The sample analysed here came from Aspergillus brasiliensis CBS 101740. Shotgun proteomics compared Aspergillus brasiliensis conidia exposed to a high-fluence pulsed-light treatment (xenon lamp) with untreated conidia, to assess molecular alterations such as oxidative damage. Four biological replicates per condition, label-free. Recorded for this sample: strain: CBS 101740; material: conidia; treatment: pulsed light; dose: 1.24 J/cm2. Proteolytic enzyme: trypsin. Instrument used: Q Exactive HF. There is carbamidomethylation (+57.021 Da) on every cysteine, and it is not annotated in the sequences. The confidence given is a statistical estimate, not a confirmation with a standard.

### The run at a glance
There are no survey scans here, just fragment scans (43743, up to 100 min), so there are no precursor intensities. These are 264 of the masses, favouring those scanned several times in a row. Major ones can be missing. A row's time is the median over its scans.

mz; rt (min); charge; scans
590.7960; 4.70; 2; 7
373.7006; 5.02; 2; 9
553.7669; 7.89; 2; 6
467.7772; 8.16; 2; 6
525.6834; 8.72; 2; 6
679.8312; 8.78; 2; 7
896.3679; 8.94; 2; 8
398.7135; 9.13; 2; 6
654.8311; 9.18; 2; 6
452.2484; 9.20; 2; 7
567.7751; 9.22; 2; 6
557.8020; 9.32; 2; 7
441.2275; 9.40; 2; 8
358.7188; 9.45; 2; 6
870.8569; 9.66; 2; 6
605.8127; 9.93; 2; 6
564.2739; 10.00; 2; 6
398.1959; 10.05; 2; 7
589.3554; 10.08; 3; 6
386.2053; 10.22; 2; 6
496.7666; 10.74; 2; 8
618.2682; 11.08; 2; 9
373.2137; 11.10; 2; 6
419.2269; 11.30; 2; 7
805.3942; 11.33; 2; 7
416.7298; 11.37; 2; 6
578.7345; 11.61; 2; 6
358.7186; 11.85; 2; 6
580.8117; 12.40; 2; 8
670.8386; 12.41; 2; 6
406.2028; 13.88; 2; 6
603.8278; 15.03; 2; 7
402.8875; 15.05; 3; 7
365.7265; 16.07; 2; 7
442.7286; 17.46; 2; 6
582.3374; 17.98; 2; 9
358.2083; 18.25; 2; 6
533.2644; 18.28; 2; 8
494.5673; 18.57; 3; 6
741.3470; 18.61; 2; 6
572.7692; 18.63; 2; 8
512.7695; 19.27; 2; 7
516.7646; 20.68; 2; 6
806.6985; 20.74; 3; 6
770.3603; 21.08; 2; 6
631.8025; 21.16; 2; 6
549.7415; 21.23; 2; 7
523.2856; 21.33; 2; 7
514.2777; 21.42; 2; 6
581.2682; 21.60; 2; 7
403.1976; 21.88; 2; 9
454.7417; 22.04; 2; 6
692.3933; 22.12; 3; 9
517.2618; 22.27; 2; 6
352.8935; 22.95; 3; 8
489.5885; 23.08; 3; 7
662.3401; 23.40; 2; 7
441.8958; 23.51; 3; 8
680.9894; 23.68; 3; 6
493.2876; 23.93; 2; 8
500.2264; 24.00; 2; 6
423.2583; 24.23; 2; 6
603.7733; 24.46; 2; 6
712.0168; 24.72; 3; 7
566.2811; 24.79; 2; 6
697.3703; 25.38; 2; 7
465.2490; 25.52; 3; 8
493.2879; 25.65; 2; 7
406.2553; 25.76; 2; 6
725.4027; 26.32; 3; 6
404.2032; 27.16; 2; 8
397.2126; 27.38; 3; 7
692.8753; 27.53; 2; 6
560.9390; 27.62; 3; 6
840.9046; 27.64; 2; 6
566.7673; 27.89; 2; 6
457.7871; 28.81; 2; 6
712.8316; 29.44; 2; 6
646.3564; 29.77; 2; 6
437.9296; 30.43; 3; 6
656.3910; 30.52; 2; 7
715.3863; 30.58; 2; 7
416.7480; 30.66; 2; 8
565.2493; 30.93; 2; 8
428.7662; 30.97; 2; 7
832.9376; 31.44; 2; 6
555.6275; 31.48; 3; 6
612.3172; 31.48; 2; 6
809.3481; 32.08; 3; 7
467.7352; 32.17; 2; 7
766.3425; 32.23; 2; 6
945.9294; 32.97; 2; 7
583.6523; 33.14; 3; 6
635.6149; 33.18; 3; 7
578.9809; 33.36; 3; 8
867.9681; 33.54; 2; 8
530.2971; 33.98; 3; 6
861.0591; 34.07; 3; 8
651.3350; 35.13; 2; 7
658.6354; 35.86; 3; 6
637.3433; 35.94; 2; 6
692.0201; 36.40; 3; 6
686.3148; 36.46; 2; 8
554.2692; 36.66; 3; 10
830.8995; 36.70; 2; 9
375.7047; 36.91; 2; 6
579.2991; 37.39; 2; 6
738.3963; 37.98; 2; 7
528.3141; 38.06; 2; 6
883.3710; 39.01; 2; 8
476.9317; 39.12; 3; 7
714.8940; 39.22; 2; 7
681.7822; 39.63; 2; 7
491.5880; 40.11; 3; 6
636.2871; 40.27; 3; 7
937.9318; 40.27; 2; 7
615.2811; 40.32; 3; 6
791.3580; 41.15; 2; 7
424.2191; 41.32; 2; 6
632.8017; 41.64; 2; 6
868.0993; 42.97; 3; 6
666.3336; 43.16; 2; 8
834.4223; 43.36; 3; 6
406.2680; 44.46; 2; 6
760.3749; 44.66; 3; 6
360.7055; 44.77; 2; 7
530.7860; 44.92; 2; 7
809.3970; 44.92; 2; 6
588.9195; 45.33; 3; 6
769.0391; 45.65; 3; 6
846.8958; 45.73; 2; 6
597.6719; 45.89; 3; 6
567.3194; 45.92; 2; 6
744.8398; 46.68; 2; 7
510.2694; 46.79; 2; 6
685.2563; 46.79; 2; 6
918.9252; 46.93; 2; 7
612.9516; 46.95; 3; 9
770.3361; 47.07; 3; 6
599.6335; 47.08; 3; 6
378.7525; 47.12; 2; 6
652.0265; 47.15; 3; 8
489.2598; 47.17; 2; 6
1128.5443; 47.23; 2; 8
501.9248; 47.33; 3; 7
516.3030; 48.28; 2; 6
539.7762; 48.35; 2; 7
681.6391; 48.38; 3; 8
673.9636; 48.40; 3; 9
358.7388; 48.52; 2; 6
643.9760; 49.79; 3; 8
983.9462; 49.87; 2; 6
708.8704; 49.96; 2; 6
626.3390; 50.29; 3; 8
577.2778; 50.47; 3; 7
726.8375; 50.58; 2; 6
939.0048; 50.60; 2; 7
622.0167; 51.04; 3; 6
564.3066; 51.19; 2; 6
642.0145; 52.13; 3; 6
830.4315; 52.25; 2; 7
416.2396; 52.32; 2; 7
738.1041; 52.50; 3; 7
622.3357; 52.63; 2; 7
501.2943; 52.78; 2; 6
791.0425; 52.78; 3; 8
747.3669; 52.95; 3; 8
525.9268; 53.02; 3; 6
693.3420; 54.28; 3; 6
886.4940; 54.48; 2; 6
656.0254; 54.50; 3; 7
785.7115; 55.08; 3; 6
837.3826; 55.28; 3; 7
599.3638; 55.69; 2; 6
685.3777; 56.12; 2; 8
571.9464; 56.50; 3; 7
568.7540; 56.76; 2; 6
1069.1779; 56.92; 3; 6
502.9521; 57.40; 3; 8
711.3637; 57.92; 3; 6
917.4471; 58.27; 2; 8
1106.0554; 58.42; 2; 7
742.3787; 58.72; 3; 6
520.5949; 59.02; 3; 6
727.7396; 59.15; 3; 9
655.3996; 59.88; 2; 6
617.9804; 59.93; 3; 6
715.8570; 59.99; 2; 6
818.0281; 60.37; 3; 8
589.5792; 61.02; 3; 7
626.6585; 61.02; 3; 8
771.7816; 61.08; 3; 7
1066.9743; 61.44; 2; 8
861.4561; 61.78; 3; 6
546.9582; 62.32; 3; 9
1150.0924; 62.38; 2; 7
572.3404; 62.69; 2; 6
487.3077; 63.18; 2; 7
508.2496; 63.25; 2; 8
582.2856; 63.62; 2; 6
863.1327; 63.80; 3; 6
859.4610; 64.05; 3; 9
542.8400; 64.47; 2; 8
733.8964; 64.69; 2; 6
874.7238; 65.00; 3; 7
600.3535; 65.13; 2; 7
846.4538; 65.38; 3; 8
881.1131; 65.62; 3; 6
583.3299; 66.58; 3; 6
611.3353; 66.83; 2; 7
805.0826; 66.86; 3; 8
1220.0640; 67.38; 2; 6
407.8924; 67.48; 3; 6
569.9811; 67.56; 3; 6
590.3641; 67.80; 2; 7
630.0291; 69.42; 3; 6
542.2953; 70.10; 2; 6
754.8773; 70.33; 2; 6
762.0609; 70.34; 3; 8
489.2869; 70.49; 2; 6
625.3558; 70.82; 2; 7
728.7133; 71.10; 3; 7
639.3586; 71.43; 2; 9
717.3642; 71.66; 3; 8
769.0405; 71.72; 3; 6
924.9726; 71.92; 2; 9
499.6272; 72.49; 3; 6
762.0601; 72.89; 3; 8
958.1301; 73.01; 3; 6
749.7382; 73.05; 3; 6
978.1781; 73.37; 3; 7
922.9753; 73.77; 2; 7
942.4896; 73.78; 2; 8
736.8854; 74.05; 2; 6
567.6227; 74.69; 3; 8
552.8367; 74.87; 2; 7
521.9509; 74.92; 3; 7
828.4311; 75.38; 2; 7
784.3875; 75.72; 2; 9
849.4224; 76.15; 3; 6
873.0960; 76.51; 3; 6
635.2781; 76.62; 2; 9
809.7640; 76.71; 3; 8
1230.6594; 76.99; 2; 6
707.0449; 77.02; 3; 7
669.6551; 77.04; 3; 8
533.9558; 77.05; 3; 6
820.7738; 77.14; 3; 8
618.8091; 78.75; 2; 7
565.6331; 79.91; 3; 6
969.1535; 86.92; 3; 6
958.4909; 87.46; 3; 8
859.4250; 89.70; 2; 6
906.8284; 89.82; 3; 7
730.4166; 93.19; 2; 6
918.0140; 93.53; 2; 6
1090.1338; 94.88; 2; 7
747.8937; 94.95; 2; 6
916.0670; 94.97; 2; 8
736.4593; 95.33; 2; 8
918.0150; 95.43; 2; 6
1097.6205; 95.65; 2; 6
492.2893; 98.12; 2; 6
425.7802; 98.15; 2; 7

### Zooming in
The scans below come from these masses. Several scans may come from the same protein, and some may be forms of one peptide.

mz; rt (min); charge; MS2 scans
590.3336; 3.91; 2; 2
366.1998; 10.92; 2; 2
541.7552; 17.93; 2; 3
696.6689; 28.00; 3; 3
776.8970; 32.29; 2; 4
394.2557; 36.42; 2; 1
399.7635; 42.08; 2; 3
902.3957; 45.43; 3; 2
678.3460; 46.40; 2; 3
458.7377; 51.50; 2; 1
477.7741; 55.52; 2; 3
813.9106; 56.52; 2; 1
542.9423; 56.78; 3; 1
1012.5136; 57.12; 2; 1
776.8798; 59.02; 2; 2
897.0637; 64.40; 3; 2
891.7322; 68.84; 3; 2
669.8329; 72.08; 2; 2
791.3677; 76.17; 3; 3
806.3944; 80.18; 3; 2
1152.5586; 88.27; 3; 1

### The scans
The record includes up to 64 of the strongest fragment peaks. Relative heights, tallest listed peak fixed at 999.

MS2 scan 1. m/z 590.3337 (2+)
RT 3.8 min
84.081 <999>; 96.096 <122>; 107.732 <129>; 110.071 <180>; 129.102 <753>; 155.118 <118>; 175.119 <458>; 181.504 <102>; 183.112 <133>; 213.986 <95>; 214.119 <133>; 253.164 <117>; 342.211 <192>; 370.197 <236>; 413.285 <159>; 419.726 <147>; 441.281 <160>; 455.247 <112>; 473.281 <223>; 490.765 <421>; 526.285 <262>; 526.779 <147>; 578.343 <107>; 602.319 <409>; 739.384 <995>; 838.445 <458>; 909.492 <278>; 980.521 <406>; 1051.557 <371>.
Annotation: y1 +R (175.119); y4 +NAL (473.281); y5 +E (602.319); y6 +H (739.384); y6^2 (370.197); y7 +V (838.445); y7^2 (419.726); y8 +A (909.492); y8^2 (455.247); y9 +A (980.521); y9^2 (490.765); y10 +A (1051.557); y10^2 (526.285); b4 (342.211); b5 +V (441.281); b6 +H (578.343); b2-17 (183.112); b3-18 (253.164); a5 (413.285); internal-AAA (214.119); imm(K-17) (84.081); imm(H) (110.071)
Proposed sequence: KAAAVHENALR
Chance of being right: 0.99
Source protein: Nephrocystin 3-like N-terminal domain-containing protein (ASPBRDRAFT_211648, A0A1L9U3L0)

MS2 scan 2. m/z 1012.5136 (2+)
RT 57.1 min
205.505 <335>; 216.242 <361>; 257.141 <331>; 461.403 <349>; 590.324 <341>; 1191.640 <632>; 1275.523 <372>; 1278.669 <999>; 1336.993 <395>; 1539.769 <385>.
Annotation: y11 (1191.640); y12 +S (1278.669)
Proposed sequence: FSSYFLSTEGSSLKLNSR selected as M+1
Chance of being right: 0.60
Source protein: Nephrocystin 3-like N-terminal domain-containing protein (ASPBRDRAFT_211648, A0A1L9U3L0), if the peptide is right

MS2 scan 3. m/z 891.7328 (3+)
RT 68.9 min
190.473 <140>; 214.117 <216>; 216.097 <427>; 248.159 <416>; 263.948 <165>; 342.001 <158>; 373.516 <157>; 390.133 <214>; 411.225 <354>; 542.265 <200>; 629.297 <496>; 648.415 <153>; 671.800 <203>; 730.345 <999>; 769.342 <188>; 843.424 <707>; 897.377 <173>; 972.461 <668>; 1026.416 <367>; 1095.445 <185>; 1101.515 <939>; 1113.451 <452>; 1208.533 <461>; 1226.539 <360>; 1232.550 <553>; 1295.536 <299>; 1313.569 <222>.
Annotation: y2 +TK (248.159); y3 +Y (411.225); y4 +M (542.265); y5 +S (629.297); y6 +T (730.345); y7 +I (843.424); y8 +E (972.461); y9 +E (1101.515); y10 +M (1232.550); b8 (897.377); b9 +E (1026.416); b10 +S (1113.451); b11 +L (1226.539); b12 +S (1313.569); y11-18^2 (671.800); b10-18 (1095.445); b11-18 (1208.533); internal-SQ (216.097); internal-MEE (390.133)
Proposed sequence: STQGWAHEESLSQMEEITSMYTK
Chance of being right: 0.99
Source protein: Nephrocystin 3-like N-terminal domain-containing protein (ASPBRDRAFT_211648, A0A1L9U3L0)

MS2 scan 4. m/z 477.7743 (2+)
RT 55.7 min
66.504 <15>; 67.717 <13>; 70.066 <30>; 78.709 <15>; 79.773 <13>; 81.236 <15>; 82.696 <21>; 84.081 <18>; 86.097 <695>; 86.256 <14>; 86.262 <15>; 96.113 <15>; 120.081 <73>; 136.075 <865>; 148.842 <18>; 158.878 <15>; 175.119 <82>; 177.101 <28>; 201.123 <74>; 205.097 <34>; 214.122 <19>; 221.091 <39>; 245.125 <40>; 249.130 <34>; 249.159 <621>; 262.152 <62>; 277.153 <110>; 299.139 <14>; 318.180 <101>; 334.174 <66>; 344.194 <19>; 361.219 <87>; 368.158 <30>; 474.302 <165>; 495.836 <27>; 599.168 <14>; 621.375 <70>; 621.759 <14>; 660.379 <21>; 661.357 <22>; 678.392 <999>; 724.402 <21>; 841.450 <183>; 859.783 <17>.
Annotation: y1 +R (175.119); y2 +S (262.152); y3 +V (361.219); y4 +L (474.302); y5 +F (621.375); y6 +G (678.392); y7 +Y (841.450); b2 +LY (277.153); b3 +G (334.174); y2-17 (245.125); y3-17 (344.194); y6-18 (660.379); y6-17 (661.357); a2 (249.159); internal-GF-28 (177.101); internal-GF (205.097); internal-YG (221.091); internal-GFL (318.180); internal-YGF (368.158); imm(L/I) (86.097); imm(F) (120.081); imm(Y) (136.075)
Proposed sequence: LYGFLVSR
Chance of being right: 0.99
Source protein: Nephrocystin 3-like N-terminal domain-containing protein (ASPBRDRAFT_211648, A0A1L9U3L0)

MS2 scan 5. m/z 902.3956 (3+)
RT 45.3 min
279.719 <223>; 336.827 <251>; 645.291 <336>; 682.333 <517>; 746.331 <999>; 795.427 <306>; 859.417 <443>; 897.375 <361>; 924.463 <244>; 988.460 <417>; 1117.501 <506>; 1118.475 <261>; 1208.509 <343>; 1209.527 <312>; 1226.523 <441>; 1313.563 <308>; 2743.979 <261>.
Against scan 3, the neutral mass is about 31.99 Da heavier. The peaks in common include scan 3's b8, b11 and b12.
Annotation: y5 (645.291); y6 +T (746.331); y7 +I (859.417); y8 +E (988.460); y9 +E (1117.501); b8 (897.375); b11 +ESL (1226.523); b12 +S (1313.563); y6-64 (682.333); y8-64 (924.463); b11-18 (1208.509)
Proposed sequence: STQGWAHEESLSQM[Oxidation]EEITSM[Oxidation]YTK
Chance of being right: 0.90
Source protein: Nephrocystin 3-like N-terminal domain-containing protein (ASPBRDRAFT_211648, A0A1L9U3L0)

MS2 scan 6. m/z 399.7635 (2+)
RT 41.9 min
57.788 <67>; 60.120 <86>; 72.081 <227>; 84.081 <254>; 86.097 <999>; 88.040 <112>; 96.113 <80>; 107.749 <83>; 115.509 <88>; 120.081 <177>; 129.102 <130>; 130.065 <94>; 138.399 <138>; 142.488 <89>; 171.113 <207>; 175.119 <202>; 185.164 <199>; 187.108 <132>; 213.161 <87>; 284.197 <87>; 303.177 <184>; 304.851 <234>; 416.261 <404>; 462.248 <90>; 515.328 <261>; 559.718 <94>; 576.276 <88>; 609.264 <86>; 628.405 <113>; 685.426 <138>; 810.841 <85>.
Annotation: y1 +R (175.119); y3 +AG (303.177); y4 +I (416.261); y5 +V (515.328); b2 +LG (171.113); b3 +L (284.197); internal-LV-28 (185.164); internal-LV (213.161); imm(V) (72.081); imm(L/I) (86.097)
Proposed sequence: LGLVIAGR
Chance of being right: 0.99
Source protein: Nephrocystin 3-like N-terminal domain-containing protein (ASPBRDRAFT_211648, A0A1L9U3L0)

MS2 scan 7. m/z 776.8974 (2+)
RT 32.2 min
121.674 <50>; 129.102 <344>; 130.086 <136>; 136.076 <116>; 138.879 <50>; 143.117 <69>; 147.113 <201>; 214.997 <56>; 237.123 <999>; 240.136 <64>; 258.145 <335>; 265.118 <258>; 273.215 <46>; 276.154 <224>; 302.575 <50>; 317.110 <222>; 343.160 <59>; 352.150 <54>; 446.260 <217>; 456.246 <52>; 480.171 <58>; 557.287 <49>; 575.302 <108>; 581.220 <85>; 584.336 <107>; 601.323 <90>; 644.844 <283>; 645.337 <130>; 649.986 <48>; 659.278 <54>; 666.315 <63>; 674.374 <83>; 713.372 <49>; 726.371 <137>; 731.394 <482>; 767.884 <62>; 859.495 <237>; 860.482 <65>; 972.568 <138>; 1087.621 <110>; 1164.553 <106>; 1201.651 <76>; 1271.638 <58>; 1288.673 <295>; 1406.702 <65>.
Annotation: y1 +K (147.113); y2 +E (276.154); y4 +GI (446.260); y5 +E (575.302); y6 +V (674.374); y7 +G (731.394); y8 +K (859.495); y9 +L (972.568); y11 +ND (1201.651); y11^2 (601.323); y12 +S (1288.673); y12^2 (644.844); y13^2 +Y (726.371); b2 +TY (265.118); b3 +S (352.150); b5 +ND (581.220); b11 (1164.553); y1-18 (129.102); y1-17 (130.086); y2-18 (258.145); y5-18 (557.287); y7-18 (713.372); y12-17 (1271.638); a2 (237.123); prec-18^2 (767.884); internal-SND (317.110); internal-NDL (343.160); internal-YSND (480.171); imm(Y) (136.076)
Proposed sequence: TYSNDLKGVEGIEK
Chance of being right: 0.99
Source protein: Nephrocystin 3-like N-terminal domain-containing protein (ASPBRDRAFT_211648, A0A1L9U3L0)

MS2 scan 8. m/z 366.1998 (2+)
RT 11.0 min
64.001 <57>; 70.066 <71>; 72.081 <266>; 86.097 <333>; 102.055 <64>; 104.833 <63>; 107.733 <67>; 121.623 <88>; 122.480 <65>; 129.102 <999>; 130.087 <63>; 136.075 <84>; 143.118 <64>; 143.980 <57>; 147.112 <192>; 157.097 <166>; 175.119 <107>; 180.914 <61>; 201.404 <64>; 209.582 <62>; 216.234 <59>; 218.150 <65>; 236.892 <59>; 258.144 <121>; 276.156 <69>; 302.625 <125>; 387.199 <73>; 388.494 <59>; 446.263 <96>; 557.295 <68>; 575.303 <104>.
Against scan 7, this peptide measures about 821.40 Da lighter. Shared peaks include that scan's y1, y2, y4 and y5.
Annotation: y1 +K (147.112); y2 +E (276.156); y4 +GI (446.263); y5 +E (575.303); b2 +GV (157.097); y1-17 (130.087); y5-18 (557.295); a2 (129.102); a3 (258.144); imm(V) (72.081); imm(L/I) (86.097); imm(E) (102.055)
Proposed sequence: GVEGIEK
Chance of being right: 0.80
Source protein: Nephrocystin 3-like N-terminal domain-containing protein (ASPBRDRAFT_211648, A0A1L9U3L0), if the peptide is right

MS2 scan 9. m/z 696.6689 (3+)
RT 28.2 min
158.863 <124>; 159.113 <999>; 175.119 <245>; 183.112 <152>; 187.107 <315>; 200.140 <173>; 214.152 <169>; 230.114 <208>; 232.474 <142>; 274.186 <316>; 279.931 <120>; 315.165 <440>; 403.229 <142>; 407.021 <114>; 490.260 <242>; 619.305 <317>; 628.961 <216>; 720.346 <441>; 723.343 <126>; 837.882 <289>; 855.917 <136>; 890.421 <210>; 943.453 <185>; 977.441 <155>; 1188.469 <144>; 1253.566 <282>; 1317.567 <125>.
Annotation: y1 +R (175.119); y2 +V (274.186); y3 +E (403.229); y4 +S (490.260); y5 +E (619.305); y6 +T (720.346); y11 (1317.567); y14^2 +TQK (837.882); b2 +SV (187.107); b3 +Q (315.165); y8-64 (890.421); y11-64 (1253.566); a2 (159.113); internal-TQ (230.114)
Proposed sequence: SVQVTQKEFSSM[Oxidation]TESEVR
Chance of being right: 0.99
Source protein: Nephrocystin 3-like N-terminal domain-containing protein (ASPBRDRAFT_211648, A0A1L9U3L0)

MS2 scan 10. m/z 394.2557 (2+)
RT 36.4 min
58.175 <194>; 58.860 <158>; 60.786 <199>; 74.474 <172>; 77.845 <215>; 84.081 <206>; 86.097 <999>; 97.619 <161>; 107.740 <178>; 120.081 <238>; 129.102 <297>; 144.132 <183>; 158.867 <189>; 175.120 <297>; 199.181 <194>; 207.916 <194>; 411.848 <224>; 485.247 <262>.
Annotation: nothing assigned
Proposed sequence: unidentified

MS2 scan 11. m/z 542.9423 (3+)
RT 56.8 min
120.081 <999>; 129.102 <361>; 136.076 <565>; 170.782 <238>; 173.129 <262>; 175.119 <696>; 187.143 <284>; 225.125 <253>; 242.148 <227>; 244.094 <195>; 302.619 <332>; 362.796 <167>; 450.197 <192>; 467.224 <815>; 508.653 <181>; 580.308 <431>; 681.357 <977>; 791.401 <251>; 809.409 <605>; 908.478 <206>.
Annotation: y1 +R (175.119); y3 +YE (467.224); y4 +I (580.308); y5 +T (681.357); y6 +Q (809.409); y7 +V (908.478); b2 +LQ (242.148); y3-17 (450.197); y6-18 (791.401); b2-17 (225.125); internal-QD (244.094); imm(F) (120.081); imm(Y) (136.076)
Proposed sequence: LQDQSFVQTIYER
Chance of being right: 0.99
Source protein: Nephrocystin 3-like N-terminal domain-containing protein (ASPBRDRAFT_211648, A0A1L9U3L0)

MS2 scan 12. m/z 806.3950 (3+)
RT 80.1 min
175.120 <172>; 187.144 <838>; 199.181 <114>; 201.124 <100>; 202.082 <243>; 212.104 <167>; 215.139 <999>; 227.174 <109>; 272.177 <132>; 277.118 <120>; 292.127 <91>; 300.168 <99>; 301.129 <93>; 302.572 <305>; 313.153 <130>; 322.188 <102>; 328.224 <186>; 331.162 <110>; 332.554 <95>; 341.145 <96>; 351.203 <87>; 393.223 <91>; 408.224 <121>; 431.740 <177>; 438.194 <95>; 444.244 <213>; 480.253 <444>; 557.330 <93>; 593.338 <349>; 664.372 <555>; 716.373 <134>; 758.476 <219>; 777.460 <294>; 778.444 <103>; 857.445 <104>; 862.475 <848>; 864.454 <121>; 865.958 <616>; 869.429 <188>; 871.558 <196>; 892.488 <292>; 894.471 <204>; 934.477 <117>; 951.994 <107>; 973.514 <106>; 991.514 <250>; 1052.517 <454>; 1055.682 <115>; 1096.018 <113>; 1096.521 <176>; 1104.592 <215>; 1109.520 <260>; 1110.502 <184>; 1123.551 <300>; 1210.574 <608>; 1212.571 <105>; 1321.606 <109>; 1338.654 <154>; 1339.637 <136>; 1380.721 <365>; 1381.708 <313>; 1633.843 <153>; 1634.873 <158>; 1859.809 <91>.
Annotation: y1 +R (175.120); y2 +F (322.188); y3 +A (393.223); y4 +S (480.253); y5 +L (593.338); y6 +A (664.372); y7 +L (777.460); y8 +D (892.488); y9 +C (1052.517); y10 +A (1123.551); y11 +S (1210.574); y12 +Q (1338.654); b3 +TTQ (331.162); b4 +L (444.244); b5 +L (557.330); y12-17 (1321.606); b3-18 (313.153)
Proposed sequence: TTQLLASSNYQSACDLALSAFR
Chance of being right: 0.99
Source protein: Nephrocystin 3-like N-terminal domain-containing protein (ASPBRDRAFT_211648, A0A1L9U3L0)
Another precursor seems to contribute: TILWNGPPGVFELEPFANGTKK/3 at m/z 805.76, with b2 (215.139); b3 (328.224); y8 (862.475); y9 (991.514); y12 (1380.721)

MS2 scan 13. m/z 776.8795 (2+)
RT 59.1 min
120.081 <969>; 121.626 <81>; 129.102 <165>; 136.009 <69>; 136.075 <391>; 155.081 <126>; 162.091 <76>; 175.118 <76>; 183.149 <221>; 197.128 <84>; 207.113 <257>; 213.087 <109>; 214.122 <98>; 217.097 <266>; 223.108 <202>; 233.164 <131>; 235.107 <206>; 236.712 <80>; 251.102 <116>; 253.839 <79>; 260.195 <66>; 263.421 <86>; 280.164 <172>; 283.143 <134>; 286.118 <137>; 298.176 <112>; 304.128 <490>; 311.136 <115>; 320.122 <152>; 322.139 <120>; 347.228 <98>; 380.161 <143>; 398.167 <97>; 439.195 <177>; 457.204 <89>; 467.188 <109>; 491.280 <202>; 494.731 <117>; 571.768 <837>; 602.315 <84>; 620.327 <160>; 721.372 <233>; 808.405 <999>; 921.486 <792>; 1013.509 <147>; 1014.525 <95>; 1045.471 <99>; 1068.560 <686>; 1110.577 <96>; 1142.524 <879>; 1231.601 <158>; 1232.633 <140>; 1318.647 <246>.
Annotation: y2 +LK (260.195); y3 +S (347.228); y5 +GS (491.280); y6 +E (620.327); y7 +T (721.372); y8 +S (808.405); y9 +L (921.486); y10 +F (1068.560); y12 +SY (1318.647); b2 +FS (235.107); b3 +S (322.139); y1-18 (129.102); y6-18 (602.315); b2-18 (217.097); b3-18 (304.128); b4-18 (467.188); a2 (207.113); internal-SY-28 (223.108); internal-SY (251.102); internal-YF-28 (283.143); internal-YF (311.136); internal-SYF-18 (380.161); internal-SYF (398.167); imm(F) (120.081); imm(Y) (136.075)
Proposed sequence: FSSYFLSTEGSSLK
Chance of being right: 0.99
Source protein: Nephrocystin 3-like N-terminal domain-containing protein (ASPBRDRAFT_211648, A0A1L9U3L0)

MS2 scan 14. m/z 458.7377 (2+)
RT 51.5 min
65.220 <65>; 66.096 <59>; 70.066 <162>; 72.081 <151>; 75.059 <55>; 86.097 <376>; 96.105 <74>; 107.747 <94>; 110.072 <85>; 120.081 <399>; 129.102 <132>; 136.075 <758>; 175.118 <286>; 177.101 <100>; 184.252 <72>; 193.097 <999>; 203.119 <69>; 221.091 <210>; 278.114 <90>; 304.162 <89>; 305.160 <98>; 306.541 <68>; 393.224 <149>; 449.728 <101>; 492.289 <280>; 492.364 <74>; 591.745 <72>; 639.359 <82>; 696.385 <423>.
Annotation: y1 +R (175.118); y3 +AF (393.224); y4 +V (492.289); y5 +F (639.359); y6 +G (696.385); b2 +GY (221.091); b3 +G (278.114); y2-17 (305.160); a2 (193.097); prec-18^2 (449.728); internal-GFV (304.162); imm(V) (72.081); imm(F) (120.081); imm(Y) (136.075)
Proposed sequence: GYGFVAFR
Chance of being right: 0.99
Source protein: RRM domain-containing protein (ASPBRDRAFT_28942, A0A1L9UPT0)

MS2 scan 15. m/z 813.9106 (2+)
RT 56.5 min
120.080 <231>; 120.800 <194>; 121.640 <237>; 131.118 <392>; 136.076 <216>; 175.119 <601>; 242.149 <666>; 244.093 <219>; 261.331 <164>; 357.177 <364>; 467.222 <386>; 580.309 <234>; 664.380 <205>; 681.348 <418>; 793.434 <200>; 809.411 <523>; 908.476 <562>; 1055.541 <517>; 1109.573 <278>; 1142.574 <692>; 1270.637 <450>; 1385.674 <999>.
Same neutral mass as scan 11, at another charge and at about the same time. Shared peaks include that scan's b2, y1, y3, y4, y5, y6 and y7.
Annotation: y1 +R (175.119); y3 +YE (467.222); y4 +I (580.309); y5 +T (681.348); y6 +Q (809.411); y7 +V (908.476); y8 +F (1055.541); y9 +S (1142.574); y10 +Q (1270.637); y11 +D (1385.674); b2 +LQ (242.149); b3 +D (357.177); internal-QD (244.093); imm(F) (120.080); imm(Y) (136.076)
Proposed sequence: LQDQSFVQTIYER
Chance of being right: 0.99
Source protein: Nephrocystin 3-like N-terminal domain-containing protein (ASPBRDRAFT_211648, A0A1L9U3L0)

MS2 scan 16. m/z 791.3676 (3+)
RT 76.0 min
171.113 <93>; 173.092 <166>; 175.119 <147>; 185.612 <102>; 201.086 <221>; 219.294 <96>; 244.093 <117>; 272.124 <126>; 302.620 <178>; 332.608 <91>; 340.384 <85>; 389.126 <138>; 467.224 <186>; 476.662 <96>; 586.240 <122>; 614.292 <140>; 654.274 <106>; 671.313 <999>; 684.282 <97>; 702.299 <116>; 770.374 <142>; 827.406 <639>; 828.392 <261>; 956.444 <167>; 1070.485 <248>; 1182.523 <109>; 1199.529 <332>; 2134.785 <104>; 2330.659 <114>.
Annotation: y1 +R (175.119); y3 +YE (467.224); y4 +F (614.292); y5 +G (671.313); y6 +V (770.374); y7 +G (827.406); y8 +E (956.444); y9 +N (1070.485); y10 +E (1199.529); b2 +AE (201.086); b3 +A (272.124); b7 (702.299); b7-18 (684.282); a2 (173.092); internal-GI (171.113); internal-EN (244.093); internal-ASDD (389.126)
Proposed sequence: AEASDDLLSTGIENEGVGFYER
Chance of being right: 0.99
Source protein: Nephrocystin 3-like N-terminal domain-containing protein (ASPBRDRAFT_211648, A0A1L9U3L0)

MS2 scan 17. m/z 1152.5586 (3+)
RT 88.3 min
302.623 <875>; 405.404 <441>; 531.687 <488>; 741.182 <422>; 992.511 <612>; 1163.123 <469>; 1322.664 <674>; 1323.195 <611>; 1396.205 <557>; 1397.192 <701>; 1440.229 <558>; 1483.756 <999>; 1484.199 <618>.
Annotation: y8 (992.511); y20^2 (1163.123); y23^2 +GFD (1322.664); y24^2 +F (1396.205)
Proposed sequence: DTSNASSFGFDVTSSQRETLAFLAQVEYNLR selected as M+2
Chance of being right: 0.55
Source protein: Nephrocystin 3-like N-terminal domain-containing protein (ASPBRDRAFT_211648, A0A1L9U3L0), if the peptide is right

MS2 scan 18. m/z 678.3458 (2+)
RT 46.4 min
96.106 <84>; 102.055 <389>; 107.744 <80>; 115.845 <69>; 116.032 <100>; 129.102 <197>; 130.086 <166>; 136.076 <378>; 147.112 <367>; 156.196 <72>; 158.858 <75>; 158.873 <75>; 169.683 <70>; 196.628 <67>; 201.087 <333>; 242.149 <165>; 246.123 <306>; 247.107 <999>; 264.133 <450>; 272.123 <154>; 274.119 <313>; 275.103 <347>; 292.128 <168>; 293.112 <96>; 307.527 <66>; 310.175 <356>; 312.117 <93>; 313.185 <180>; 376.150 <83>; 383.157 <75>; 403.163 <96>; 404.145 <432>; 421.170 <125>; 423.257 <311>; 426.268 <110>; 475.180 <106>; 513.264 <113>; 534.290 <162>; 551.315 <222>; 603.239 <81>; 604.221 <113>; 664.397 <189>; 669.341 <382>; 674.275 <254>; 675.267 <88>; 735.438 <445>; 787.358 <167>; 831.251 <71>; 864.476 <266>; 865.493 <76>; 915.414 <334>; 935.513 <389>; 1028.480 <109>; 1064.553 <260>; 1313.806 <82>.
Annotation: y1 +K (147.112); y2 +Y (310.175); y3 +L (423.257); y4 +Q (551.315); y5 +I (664.397); y6 +A (735.438); y7 +E (864.476); y8 +A (935.513); y9 +E (1064.553); b2 +QY (292.128); b3 +E (421.170); y1-18 (129.102); y1-17 (130.086); y4-17 (534.290); b2-18 (274.119); b2-17 (275.103); b3-18 (403.163); b3-17 (404.145); b4-17 (475.180); b5-18 (603.239); b5-17 (604.221); b6-18 (674.275); b6-17 (675.267); b7-18 (787.358); b8-18 (915.414); a2 (264.133); prec-18^2 (669.341); internal-EA (201.087); internal-IQ (242.149); internal-AEA (272.123); internal-YE (293.112); internal-AIQ (313.185); internal-AIQL (426.268); imm(E) (102.055); imm(Y) (136.076)
Proposed sequence: QYEAEAIQLYK
Chance of being right: 0.99
Source protein: Nephrocystin 3-like N-terminal domain-containing protein (ASPBRDRAFT_211648, A0A1L9U3L0)

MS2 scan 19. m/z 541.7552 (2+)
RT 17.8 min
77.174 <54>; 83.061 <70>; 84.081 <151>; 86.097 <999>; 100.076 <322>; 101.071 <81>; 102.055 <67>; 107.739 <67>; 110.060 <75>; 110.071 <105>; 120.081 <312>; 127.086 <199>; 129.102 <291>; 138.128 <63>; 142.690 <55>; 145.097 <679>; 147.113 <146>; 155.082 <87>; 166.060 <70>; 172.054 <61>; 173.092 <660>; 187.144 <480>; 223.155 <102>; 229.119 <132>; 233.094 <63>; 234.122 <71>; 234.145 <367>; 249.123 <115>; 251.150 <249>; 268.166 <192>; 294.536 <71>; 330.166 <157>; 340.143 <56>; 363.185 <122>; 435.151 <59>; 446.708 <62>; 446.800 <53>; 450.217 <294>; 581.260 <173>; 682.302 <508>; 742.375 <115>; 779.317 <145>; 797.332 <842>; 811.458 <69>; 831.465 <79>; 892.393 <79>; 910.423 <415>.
Annotation: y1 +K (147.113); y2 +S (234.145); y3 +E (363.185); y4 +S (450.217); y5 +M (581.260); y6 +T (682.302); y7 +D (797.332); y8 +L (910.423); b2 +AT (173.092); y1-18 (129.102); y7-18 (779.317); y8-18 (892.393); y8-18^2 (446.708); b2-18 (155.082); b3-18 (268.166); a2 (145.097); internal-LD (229.119); internal-TM (233.094); internal-TLD (330.166); internal-DTMS (435.151); imm(K-17) (84.081); imm(L/I) (86.097); imm(E) (102.055)
Proposed sequence: ATLDTMSESK
Chance of being right: 0.99
Source protein: Nephrocystin 3-like N-terminal domain-containing protein (ASPBRDRAFT_211648, A0A1L9U3L0)

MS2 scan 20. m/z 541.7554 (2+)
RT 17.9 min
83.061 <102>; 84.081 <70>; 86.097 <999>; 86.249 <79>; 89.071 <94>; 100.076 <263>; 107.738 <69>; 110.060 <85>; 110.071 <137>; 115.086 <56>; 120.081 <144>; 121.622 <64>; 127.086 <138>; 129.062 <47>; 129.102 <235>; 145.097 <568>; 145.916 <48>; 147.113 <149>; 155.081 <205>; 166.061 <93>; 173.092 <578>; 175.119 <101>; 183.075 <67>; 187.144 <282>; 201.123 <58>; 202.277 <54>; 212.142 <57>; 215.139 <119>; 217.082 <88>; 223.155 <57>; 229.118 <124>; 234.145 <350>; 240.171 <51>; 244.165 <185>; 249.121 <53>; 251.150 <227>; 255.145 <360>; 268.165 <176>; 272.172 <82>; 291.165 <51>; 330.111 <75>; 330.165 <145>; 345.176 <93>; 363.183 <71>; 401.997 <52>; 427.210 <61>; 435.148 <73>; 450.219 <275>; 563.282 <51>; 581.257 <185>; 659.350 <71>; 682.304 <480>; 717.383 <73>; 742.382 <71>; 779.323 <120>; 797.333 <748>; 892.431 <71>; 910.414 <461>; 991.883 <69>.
Same precursor as scan 19 and at about the same time. The peaks in common include that scan's y1, y2, y3, y4, y5, y6, y7 and y8.
Annotation: y1 +K (147.113); y2 +S (234.145); y3 +E (363.183); y4 +S (450.219); y5 +M (581.257); y6 +T (682.304); y7 +D (797.333); y8 +L (910.414); b2 +AT (173.092); y1-18 (129.102); y3-18 (345.176); y7-18 (779.323); b2-18 (155.081); b3-18 (268.165); a2 (145.097); internal-TL-28 (187.144); internal-LD-28 (201.123); internal-TL (215.139); internal-DT (217.082); internal-LD (229.118); internal-TLD (330.165); imm(K-17) (84.081); imm(L/I) (86.097)
Proposed sequence: ATLDTMSESK
Chance of being right: 0.99
Source protein: Nephrocystin 3-like N-terminal domain-containing protein (ASPBRDRAFT_211648, A0A1L9U3L0)

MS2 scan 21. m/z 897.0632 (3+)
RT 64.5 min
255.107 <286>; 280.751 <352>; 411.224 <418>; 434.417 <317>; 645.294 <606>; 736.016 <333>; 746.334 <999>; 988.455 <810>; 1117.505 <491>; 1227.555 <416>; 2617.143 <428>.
Relative to scan 5, the neutral mass is about 16.00 Da lighter. Recurring here: that scan's y5, y6, y8 and y9.
Annotation: y3 +YTK (411.224); y5 +SM[Oxidation] (645.294); y6 +T (746.334); y8 +EI (988.455); y9 +E (1117.505)
Proposed sequence: STQGWAHEESLSQMEEITSM[Oxidation]YTK
Chance of being right: 0.60
Source protein: Nephrocystin 3-like N-terminal domain-containing protein (ASPBRDRAFT_211648, A0A1L9U3L0), if the peptide is right

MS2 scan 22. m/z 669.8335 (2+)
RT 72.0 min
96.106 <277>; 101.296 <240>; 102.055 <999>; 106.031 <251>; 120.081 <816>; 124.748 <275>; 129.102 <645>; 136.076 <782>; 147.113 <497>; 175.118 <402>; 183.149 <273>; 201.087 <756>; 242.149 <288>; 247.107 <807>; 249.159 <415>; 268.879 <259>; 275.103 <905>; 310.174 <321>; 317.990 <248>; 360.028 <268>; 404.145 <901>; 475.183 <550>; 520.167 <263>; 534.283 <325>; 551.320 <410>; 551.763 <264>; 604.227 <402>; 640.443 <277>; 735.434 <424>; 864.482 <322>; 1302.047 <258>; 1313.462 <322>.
Relative to scan 18, the neutral mass is about 17.02 Da lighter. Shared peaks include that scan's y1, y2, y4, y6 and y7. Shifted by that mass: scan 18's b2 to 275.103, b3 to 404.145.
Annotation: y1 +K (147.113); y2 +Y (310.174); y4 +QL (551.320); y6 +AI (735.434); y7 +E (864.482); b2 +[Gln->pyro-Glu]-QY (275.103); b3 +E (404.145); b4 +A (475.183); b5 +E (604.227); y1-18 (129.102); a2 (247.107); internal-EA (201.087); internal-IQ (242.149); imm(E) (102.055); imm(Y) (136.076)
Proposed sequence: [Gln->pyro-Glu]-QYEAEAIQLYK
Chance of being right: 0.99
Source protein: Nephrocystin 3-like N-terminal domain-containing protein (ASPBRDRAFT_211648, A0A1L9U3L0)

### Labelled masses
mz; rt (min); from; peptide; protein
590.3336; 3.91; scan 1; KAAAVHENALR; Nephrocystin 3-like N-terminal domain-containing protein (A0A1L9U3L0)
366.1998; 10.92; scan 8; GVEGIEK (uncertain); Nephrocystin 3-like N-terminal domain-containing protein (A0A1L9U3L0), if the peptide is right
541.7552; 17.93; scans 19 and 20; ATLDTMSESK; Nephrocystin 3-like N-terminal domain-containing protein (A0A1L9U3L0)
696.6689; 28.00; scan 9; SVQVTQKEFSSM[Oxidation]TESEVR; Nephrocystin 3-like N-terminal domain-containing protein (A0A1L9U3L0)
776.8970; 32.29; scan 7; TYSNDLKGVEGIEK; Nephrocystin 3-like N-terminal domain-containing protein (A0A1L9U3L0)
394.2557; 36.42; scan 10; not assigned; -
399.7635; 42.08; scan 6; LGLVIAGR; Nephrocystin 3-like N-terminal domain-containing protein (A0A1L9U3L0)
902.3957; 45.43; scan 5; STQGWAHEESLSQM[Oxidation]EEITSM[Oxidation]YTK; Nephrocystin 3-like N-terminal domain-containing protein (A0A1L9U3L0)
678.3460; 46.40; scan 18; QYEAEAIQLYK; Nephrocystin 3-like N-terminal domain-containing protein (A0A1L9U3L0)
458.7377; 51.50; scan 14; GYGFVAFR; RRM domain-containing protein (A0A1L9UPT0)
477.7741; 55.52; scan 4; LYGFLVSR; Nephrocystin 3-like N-terminal domain-containing protein (A0A1L9U3L0)
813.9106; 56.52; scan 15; LQDQSFVQTIYER; Nephrocystin 3-like N-terminal domain-containing protein (A0A1L9U3L0)
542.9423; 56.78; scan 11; LQDQSFVQTIYER; Nephrocystin 3-like N-terminal domain-containing protein (A0A1L9U3L0)
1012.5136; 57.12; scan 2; FSSYFLSTEGSSLKLNSR selected as M+1 (uncertain); Nephrocystin 3-like N-terminal domain-containing protein (A0A1L9U3L0), if the peptide is right
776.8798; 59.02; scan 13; FSSYFLSTEGSSLK; Nephrocystin 3-like N-terminal domain-containing protein (A0A1L9U3L0)
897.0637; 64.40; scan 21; STQGWAHEESLSQMEEITSM[Oxidation]YTK (uncertain); Nephrocystin 3-like N-terminal domain-containing protein (A0A1L9U3L0), if the peptide is right
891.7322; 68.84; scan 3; STQGWAHEESLSQMEEITSMYTK; Nephrocystin 3-like N-terminal domain-containing protein (A0A1L9U3L0)
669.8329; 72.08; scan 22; [Gln->pyro-Glu]-QYEAEAIQLYK; Nephrocystin 3-like N-terminal domain-containing protein (A0A1L9U3L0)
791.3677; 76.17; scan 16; AEASDDLLSTGIENEGVGFYER; Nephrocystin 3-like N-terminal domain-containing protein (A0A1L9U3L0)
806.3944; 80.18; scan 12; TTQLLASSNYQSACDLALSAFR; Nephrocystin 3-like N-terminal domain-containing protein (A0A1L9U3L0)
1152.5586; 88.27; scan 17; DTSNASSFGFDVTSSQRETLAFLAQVEYNLR selected as M+2 (uncertain); Nephrocystin 3-like N-terminal domain-containing protein (A0A1L9U3L0), if the peptide is right

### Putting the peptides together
- Scans 1, 3, 4, 5, 6, 7, 9, 11, 12, 13, 15, 16, 18, 19, 20 and 22: 12 peptides of Nephrocystin 3-like N-terminal domain-containing protein (ASPBRDRAFT_211648, A0A1L9U3L0). These scans cover residues 1341-1353, 1406-1416, 1435-1462, 1477-1499, 1639-1646, 1659-1672, 1709-1730, 1750-1757, 1926-1936, 2009-2022 and 2033-2054 of its 2059 residues. Scans 2, 8, 17 and 21 may belong here too.